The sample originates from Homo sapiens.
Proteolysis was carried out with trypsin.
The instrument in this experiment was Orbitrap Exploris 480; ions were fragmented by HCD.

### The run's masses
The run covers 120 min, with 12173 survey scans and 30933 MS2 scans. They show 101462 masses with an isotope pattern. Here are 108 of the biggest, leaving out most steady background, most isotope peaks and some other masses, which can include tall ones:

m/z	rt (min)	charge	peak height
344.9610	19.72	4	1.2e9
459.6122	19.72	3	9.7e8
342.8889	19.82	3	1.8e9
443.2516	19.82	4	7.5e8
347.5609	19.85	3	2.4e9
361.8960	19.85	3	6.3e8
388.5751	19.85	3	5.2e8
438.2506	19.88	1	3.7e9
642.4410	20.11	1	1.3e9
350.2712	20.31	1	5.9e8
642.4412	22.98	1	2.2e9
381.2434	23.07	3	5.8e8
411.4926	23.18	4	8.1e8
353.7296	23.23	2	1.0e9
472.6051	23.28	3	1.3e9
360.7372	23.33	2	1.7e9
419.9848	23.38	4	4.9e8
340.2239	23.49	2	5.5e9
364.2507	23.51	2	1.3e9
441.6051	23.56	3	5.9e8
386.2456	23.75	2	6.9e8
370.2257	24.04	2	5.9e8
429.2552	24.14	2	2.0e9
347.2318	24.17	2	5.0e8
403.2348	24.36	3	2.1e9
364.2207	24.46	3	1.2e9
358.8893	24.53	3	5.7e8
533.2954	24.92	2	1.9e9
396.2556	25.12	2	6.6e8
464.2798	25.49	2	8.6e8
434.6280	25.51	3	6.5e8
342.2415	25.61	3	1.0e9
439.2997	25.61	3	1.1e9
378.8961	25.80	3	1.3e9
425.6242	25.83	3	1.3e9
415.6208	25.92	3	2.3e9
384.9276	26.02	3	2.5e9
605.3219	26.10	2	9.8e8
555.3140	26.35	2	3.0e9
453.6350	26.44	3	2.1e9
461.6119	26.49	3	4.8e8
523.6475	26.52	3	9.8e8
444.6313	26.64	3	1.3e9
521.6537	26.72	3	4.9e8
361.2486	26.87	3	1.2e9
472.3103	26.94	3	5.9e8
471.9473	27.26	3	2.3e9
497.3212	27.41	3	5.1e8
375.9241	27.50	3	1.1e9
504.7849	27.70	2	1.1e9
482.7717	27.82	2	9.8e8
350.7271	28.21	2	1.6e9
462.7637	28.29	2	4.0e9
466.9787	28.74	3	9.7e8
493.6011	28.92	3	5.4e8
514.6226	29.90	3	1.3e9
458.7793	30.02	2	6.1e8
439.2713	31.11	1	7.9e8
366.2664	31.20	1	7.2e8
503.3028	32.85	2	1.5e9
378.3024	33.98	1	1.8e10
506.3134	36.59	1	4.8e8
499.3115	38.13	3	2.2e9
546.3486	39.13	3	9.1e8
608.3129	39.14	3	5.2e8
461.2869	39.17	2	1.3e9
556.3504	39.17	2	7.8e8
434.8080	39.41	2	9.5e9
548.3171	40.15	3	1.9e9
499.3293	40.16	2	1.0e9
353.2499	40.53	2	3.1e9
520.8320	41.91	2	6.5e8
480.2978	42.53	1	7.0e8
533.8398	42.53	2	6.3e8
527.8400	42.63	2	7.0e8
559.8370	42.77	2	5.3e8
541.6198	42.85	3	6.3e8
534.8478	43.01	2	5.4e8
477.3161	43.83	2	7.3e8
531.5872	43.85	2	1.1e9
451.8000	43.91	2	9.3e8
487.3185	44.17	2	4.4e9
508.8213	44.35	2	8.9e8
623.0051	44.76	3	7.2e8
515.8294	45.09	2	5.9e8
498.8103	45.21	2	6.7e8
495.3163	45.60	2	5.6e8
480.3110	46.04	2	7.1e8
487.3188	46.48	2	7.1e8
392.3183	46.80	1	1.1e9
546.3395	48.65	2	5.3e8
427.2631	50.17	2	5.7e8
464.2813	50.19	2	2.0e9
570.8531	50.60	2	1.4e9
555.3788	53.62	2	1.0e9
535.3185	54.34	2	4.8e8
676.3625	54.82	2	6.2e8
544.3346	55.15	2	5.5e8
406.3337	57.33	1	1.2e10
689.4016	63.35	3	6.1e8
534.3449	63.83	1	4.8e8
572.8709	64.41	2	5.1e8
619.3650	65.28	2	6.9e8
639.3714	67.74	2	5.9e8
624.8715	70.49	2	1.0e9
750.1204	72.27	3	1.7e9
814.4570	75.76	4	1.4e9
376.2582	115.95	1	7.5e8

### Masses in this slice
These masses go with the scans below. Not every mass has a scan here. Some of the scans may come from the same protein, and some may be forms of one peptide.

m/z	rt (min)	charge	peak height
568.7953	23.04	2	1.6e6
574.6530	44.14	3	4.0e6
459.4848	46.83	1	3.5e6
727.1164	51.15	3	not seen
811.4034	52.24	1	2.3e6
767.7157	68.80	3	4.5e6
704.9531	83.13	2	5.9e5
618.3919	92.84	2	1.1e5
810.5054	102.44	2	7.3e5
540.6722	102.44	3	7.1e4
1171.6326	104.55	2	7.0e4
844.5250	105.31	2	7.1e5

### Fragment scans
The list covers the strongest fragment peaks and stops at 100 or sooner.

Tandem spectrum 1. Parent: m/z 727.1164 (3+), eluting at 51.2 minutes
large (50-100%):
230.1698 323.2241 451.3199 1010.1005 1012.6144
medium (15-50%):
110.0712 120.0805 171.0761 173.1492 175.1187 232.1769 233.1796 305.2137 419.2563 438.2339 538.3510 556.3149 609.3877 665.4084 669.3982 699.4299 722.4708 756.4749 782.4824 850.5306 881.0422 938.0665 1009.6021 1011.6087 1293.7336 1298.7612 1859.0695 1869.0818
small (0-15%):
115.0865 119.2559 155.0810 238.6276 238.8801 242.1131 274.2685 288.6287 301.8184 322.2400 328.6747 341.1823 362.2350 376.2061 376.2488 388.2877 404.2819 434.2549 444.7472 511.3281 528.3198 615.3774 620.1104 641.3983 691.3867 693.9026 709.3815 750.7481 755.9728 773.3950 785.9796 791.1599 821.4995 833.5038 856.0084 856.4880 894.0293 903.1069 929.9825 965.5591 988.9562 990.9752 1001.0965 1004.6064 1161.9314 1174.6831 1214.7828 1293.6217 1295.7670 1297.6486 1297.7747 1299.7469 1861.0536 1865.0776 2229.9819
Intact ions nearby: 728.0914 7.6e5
What each peak is:
ion	m/z
y1	451.32
y2	538.35
y3	609.39
y4	722.47
y5	850.53
y6	965.56
y7++	699.43
y8++	755.97
y10++	881.04
b1	419.26
b2	556.31
b3	669.40
b4	782.48
b5	1214.78
b6++	665.41
b8++	785.98
b9++	821.50
y5-NH3	833.50
b10-H2O++	856.01
a2	528.32
a3	641.40
immonium H	110.07
intact tag	305.21
y8++ isotope	756.47
Suggested sequence: (+304.21)-NHIIK(+304.21)DQLASK(+304.21) (99%)
From: Transforming growth factor-beta-induced protein ig-h3 (TGFBI, Q15582)

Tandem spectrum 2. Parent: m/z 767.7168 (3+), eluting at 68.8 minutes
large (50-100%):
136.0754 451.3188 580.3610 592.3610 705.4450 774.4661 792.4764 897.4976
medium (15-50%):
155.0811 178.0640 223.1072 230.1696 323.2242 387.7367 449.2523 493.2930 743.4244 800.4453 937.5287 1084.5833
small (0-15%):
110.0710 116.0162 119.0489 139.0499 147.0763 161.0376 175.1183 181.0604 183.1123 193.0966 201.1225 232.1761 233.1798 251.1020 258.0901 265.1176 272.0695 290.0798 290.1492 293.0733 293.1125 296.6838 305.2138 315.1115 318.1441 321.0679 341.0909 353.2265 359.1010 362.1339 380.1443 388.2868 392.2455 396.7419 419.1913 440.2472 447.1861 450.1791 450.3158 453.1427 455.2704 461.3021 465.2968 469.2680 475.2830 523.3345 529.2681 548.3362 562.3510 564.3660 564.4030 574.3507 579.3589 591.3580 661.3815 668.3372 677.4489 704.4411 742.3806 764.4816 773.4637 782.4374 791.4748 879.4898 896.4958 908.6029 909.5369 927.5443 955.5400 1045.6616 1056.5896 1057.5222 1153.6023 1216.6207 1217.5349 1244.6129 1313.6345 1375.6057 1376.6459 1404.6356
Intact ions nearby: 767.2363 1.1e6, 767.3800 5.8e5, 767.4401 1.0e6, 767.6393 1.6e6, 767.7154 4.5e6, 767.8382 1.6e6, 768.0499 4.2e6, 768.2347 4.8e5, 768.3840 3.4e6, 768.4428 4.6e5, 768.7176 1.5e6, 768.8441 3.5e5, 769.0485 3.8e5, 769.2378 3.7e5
What each peak is:
ion	m/z
y1	451.32
y2	580.36
y3	743.42
y4	800.45
y5	897.50
y5++	449.25
y6	1057.52
y6++	529.27
b1	392.25
b2	493.29
b3	592.36
b4	705.45
b5	792.48
b6	955.54
b7	1084.58
b8	1244.61
b9	1404.64
y2-H2O	562.35
y4-H2O	782.44
y5-H2O	879.49
y5-H2O++	440.25
b2-H2O	475.28
b3-H2O	574.35
b5-H2O	774.47
b6-H2O	937.53
a2	465.30
a3	564.37
a4	677.45
a5	764.48
a6	927.54
a7	1056.59
a8	1216.62
a9	1376.65
internal PG	155.08
internal TV-H2O	183.11
internal TV	201.12
internal SY-CO	223.11
internal SY	251.10
internal C(+57.02)P	258.09
internal YE-CO	265.12
internal EC(+57.02)-H2O	272.07
internal EC(+57.02)	290.08
internal C(+57.02)C(+57.02)-CO	293.07
internal YE	293.11
internal C(+57.02)PG	315.11
internal PGY	318.14
internal C(+57.02)C(+57.02)	321.07
internal SYE-H2O	362.13
internal SYE	380.14
internal PGYE	447.19
internal YEC(+57.02)	453.14
immonium Y	136.08
intact tag	305.21
Suggested sequence: (+304.21)-STVISYEC(+57.02)C(+57.02)PGYEK(+304.21) (99%)
From: Transforming growth factor-beta-induced protein ig-h3 (TGFBI, Q15582)

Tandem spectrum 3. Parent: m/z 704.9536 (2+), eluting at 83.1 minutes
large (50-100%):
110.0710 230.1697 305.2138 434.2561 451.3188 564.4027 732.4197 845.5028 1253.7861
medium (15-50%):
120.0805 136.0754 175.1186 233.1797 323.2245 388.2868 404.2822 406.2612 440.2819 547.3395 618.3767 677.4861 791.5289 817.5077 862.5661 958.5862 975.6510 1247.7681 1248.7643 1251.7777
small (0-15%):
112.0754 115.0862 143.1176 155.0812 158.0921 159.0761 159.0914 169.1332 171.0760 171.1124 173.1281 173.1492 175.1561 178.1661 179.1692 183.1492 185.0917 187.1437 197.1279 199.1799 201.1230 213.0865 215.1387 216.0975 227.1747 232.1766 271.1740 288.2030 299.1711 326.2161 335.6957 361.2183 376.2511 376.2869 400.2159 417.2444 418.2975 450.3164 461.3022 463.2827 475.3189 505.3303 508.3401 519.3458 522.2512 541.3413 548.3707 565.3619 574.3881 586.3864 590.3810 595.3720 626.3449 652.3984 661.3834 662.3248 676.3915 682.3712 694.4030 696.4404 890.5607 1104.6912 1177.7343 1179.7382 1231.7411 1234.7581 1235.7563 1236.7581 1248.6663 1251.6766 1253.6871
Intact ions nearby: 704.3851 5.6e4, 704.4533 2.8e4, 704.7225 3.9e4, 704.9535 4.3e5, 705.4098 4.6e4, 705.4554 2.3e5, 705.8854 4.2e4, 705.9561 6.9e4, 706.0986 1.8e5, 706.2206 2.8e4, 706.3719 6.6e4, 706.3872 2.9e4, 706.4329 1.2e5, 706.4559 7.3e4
What each peak is:
ion	m/z
y1	451.32
y2	564.40
y3	677.49
y4	791.53
y5	862.57
y6	975.65
b1	434.26
b2	547.34
b3	618.38
b4	732.42
b5	845.50
b6	958.59
a1	406.26
a2	519.35
a3	590.38
a5	817.51
p-NH3++	696.44
internal LAN	299.17
intact tag	305.21
Suggested sequence: (+304.21)-ELANILK(+304.21) (98%)
From: Transforming growth factor-beta-induced protein ig-h3 (TGFBI, Q15582) (or a close relative)

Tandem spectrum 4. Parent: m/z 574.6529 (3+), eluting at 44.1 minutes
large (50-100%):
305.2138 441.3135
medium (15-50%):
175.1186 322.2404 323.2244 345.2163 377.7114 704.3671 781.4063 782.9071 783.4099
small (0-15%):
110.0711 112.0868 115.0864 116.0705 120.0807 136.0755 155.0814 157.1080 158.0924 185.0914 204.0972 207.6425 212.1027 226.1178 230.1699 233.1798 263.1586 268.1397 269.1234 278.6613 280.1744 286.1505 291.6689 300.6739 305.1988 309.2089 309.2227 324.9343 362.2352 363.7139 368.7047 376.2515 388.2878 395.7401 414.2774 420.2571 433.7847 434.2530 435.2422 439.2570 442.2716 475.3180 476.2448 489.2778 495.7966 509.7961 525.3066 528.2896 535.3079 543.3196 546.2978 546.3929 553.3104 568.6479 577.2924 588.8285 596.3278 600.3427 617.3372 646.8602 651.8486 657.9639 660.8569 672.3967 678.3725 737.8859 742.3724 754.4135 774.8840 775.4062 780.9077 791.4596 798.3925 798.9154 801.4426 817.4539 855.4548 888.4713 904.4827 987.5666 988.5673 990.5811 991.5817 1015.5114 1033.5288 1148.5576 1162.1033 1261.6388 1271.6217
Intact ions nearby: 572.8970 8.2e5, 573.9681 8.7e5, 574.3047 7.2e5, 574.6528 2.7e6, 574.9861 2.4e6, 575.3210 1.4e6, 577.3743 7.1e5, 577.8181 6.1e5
What each peak is:
ion	m/z
y1	175.12
y4	489.28
y5	546.30
y6	617.34
y7	704.37
y8	817.45
y9	904.48
y10	1033.53
y11	1148.56
y12	1261.64
b3++	345.22
b6++	509.80
b7++	553.31
b8++	588.83
b10++	660.86
y1-H2O	157.11
y1-NH3	158.09
y2-NH3	286.15
y5-H2O	528.29
y10-H2O	1015.51
b3-NH3	672.40
b4-NH3	801.44
b5-NH3	888.47
b10-H2O++	651.85
p-H2O+++	568.65
immonium R-NH3	112.09
intact tag	305.21
Suggested sequence: (+304.21)-RLDESLSAGSVQR (99%)
From: Anosmin-1 (ANOS1, P23352)

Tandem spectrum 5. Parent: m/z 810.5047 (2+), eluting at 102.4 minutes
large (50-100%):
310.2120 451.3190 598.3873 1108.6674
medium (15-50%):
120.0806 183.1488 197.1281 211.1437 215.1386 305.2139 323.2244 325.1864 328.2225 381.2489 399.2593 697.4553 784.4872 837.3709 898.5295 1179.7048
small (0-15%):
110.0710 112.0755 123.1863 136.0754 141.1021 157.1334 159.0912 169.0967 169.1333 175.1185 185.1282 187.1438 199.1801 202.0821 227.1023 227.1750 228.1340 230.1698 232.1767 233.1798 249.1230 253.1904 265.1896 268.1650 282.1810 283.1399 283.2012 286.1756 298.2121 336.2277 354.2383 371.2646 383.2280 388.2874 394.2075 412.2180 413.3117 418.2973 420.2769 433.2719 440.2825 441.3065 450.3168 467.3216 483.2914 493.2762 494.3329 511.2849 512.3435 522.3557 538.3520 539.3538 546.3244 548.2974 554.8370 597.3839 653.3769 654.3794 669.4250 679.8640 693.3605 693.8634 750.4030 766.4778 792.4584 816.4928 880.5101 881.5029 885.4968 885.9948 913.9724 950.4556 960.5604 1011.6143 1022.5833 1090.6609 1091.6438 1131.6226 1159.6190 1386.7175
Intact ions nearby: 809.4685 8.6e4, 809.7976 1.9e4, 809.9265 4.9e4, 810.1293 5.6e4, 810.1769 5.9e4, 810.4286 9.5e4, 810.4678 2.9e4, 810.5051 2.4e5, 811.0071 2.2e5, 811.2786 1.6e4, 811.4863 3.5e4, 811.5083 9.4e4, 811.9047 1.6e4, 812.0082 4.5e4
What each peak is:
ion	m/z
y1	451.32
y2	598.39
y3	697.46
y4	784.49
y5	898.53
y6	1011.61
y7	1108.67
y7++	554.84
y8	1179.70
b2	215.14
b3	328.22
b4	441.31
b5	512.34
y4-H2O	766.48
y5-NH3	881.50
y7-H2O	1090.66
y7-NH3	1091.64
y7-NH3++	546.32
b2-H2O	197.13
b3-H2O	310.21
b5-H2O	494.33
a2	187.14
a4	413.31
internal AP-CO	141.10
internal LA-CO	157.13
internal AP	169.10
internal PL-CO	183.15
internal LA	185.13
internal LL-CO	199.18
internal NS	202.08
internal PL	211.14
internal LL	227.18
internal LN	228.13
internal LAP	282.18
internal LLA	298.21
internal PLN	325.19
internal TLLA	399.26
internal PLNS	412.22
internal PLNSV	511.28
immonium F	120.08
intact tag	305.21
Suggested sequence: LTLLAPLNSVFK(+304.21) (99%)
From: Transforming growth factor-beta-induced protein ig-h3 (TGFBI, Q15582)

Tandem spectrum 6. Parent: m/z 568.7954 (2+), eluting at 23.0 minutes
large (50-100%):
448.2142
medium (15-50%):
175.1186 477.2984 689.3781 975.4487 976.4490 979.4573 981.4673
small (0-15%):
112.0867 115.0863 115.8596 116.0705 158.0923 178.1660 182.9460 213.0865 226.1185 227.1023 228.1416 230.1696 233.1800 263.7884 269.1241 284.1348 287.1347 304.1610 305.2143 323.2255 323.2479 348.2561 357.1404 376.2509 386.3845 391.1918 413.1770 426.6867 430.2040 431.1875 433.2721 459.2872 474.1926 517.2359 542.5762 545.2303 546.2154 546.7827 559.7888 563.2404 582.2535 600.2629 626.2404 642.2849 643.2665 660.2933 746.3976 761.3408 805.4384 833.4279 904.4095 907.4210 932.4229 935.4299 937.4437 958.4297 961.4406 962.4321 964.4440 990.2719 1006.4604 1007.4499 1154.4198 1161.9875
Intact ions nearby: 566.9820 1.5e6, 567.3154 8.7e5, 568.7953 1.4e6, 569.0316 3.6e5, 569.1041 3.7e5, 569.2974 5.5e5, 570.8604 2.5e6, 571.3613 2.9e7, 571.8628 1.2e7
What each peak is:
ion	m/z
y1	175.12
y2	304.16
y3	391.19
y4	448.21
y5	563.24
y6	660.29
y7	761.34
b1	376.25
b2	477.30
b4	689.38
b5	746.40
b6	833.43
y1-NH3	158.09
y2-NH3	287.13
y4-H2O	430.20
y4-NH3	431.19
y5-H2O	545.23
y5-NH3	546.22
y6-H2O	642.28
y6-NH3	643.27
b2-H2O	459.29
a1	348.26
a6	805.44
p-H2O++	559.79
internal PD	213.09
internal PDGS	357.14
immonium R-NH3	112.09
intact tag	305.21
Suggested sequence: (+304.21)-ATPDGSER (99%)
From: Hexokinase-3 (HK3, P52790)

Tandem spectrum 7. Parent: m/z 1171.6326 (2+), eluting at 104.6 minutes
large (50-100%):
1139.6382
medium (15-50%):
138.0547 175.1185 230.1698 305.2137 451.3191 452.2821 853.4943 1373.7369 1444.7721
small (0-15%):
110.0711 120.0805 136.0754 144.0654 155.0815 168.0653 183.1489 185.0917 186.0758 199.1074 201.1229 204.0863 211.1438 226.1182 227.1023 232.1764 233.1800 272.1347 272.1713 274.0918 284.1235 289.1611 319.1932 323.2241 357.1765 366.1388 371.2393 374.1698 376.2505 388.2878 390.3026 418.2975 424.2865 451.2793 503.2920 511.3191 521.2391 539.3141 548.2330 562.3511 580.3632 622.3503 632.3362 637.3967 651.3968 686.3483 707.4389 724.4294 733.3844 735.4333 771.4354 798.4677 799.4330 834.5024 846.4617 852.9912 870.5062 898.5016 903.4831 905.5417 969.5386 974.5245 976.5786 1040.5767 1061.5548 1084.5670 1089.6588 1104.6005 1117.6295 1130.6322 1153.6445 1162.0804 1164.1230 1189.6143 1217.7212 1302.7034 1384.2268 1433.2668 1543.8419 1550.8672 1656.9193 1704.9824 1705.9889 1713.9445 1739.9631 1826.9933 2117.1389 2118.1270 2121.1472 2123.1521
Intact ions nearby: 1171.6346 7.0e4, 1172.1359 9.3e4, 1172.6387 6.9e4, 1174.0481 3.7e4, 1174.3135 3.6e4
What each peak is:
ion	m/z
y1	175.12
y2	289.16
y4	503.29
y5	632.34
y6	733.38
y7	846.46
y8	903.48
y9	974.52
y10	1061.55
y11	1189.61
y12	1302.70
y13	1373.74
y14	1444.77
y15	1543.84
y16	1656.92
b1	452.28
b2	539.31
b3	686.35
b4	799.43
b5	898.50
b6	969.54
b7	1040.58
y2-NH3	272.13
y17-CH4SO	1739.96
y18-CH4SO	1826.99
b3-CH4SO	622.35
b4-CH4SO	735.43
b5-CH4SO	834.50
b6-CH4SO	905.54
b7-CH4SO	976.58
b8-CH4SO	1089.66
b9-CH4SO	1217.72
a1	424.29
a2	511.32
a4	771.44
a5	870.51
p-CH4SO++	1139.64
immonium F	120.08
intact tag	305.21
Suggested sequence: (+304.21)-FSM(+15.99)LVAAIQSAGLTETLNR (99%)
From: Transforming growth factor-beta-induced protein ig-h3 (TGFBI, Q15582)

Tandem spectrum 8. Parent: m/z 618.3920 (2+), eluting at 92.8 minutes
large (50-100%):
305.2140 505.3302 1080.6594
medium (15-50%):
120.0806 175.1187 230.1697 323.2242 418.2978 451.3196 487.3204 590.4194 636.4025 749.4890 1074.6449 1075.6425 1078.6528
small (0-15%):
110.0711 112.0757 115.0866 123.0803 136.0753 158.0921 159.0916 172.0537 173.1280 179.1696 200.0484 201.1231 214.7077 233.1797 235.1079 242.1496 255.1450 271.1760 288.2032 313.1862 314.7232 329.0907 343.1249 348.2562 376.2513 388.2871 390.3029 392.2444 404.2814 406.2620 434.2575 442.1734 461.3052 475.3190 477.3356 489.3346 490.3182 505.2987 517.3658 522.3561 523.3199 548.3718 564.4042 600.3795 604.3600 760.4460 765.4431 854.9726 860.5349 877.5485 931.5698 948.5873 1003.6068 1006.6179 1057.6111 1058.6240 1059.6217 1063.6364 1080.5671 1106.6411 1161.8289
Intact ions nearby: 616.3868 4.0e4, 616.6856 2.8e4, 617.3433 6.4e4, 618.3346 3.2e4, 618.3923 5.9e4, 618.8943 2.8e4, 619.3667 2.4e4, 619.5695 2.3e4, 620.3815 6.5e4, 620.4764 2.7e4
What each peak is:
ion	m/z
y1	175.12
y2	288.20
y5	600.38
y7	860.53
b1	376.25
b2	523.32
b3	636.40
b4	749.49
b5	877.55
b6	948.59
y1-NH3	158.09
y2-NH3	271.18
a1	348.26
immonium F	120.08
intact tag	305.21
Suggested sequence: (+304.21)-AFLLQALR (98%)
From: LisH domain-containing protein ARMC9 (ARMC9, Q7Z3E5)

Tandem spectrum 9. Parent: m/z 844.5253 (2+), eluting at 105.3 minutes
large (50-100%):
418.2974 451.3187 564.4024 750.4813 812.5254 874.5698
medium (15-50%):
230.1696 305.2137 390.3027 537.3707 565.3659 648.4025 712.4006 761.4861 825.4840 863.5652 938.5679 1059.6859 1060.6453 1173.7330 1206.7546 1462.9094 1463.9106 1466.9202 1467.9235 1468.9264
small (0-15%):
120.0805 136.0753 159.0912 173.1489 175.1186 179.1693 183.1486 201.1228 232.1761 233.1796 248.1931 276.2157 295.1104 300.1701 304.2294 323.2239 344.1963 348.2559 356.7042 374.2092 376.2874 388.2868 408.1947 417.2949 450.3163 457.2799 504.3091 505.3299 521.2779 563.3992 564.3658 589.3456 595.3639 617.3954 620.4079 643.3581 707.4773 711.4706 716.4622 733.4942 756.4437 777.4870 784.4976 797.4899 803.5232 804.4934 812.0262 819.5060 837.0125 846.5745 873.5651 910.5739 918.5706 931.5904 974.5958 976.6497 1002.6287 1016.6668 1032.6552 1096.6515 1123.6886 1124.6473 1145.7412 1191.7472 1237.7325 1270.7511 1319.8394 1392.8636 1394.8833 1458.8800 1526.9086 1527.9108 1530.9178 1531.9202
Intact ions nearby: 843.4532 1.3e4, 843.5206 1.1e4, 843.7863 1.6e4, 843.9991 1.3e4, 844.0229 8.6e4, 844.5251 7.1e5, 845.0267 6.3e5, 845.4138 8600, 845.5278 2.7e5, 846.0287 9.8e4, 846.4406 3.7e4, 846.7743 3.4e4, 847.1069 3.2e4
What each peak is:
ion	m/z
y1	451.32
y2	564.40
y3	750.48
y4	863.57
y5	976.65
y6	1123.69
y7	1270.75
b1	418.30
b2	565.37
b3	712.40
b4	825.48
b5	938.57
b6	1124.65
b7	1237.73
y6-CH4SO	1059.69
y7-CH4SO	1206.75
b3-CH4SO	648.40
b4-CH4SO	761.49
b5-CH4SO	874.57
b6-CH4SO	1060.65
b7-CH4SO	1173.73
a1	390.30
a2	537.37
a4	797.49
a5	910.57
a6	1096.65
p-CH4SO++	812.53
internal FM(+15.99)	295.11
internal LW	300.17
internal M(+15.99)IL	374.21
internal FM(+15.99)I	408.19
internal FM(+15.99)IL	521.28
immonium F	120.08
immonium W	159.09
intact tag	305.21
Suggested sequence: (+304.21)-LFM(+15.99)ILWLK(+304.21) (99%)
From: Chloride intracellular channel protein 4 (CLIC4, Q9Y696) (or a close relative)

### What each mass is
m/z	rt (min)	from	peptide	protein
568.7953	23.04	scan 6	(+304.21)-ATPDGSER	HK3
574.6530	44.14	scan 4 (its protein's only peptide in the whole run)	(+304.21)-RLDESLSAGSVQR	ANOS1 (rests on one peptide)
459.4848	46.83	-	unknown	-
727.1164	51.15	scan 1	(+304.21)-NHIIK(+304.21)DQLASK(+304.21)	TGFBI
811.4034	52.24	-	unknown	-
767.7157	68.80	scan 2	(+304.21)-STVISYEC(+57.02)C(+57.02)PGYEK(+304.21)	TGFBI
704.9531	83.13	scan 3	(+304.21)-ELANILK(+304.21)	TGFBI (or a close relative)
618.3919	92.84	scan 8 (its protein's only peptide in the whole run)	(+304.21)-AFLLQALR	ARMC9 (rests on one peptide)
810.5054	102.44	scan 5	LTLLAPLNSVFK(+304.21)	TGFBI
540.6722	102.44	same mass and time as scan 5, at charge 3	LTLLAPLNSVFK(+304.21)	TGFBI
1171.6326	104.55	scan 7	(+304.21)-FSM(+15.99)LVAAIQSAGLTETLNR	TGFBI
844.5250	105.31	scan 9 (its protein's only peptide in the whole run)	(+304.21)-LFM(+15.99)ILWLK(+304.21)	CLIC4 (or a close relative) (rests on one peptide)

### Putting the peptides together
- Scans 1, 2, 3, 5 and 7: 5 peptides of Transforming growth factor-beta-induced protein ig-h3 (TGFBI, Q15582). These scans cover residues 77-90, 410-421, 437-447, 515-533 and 564-570 of its 683 residues. 1 of the peptides could also come from a close relative.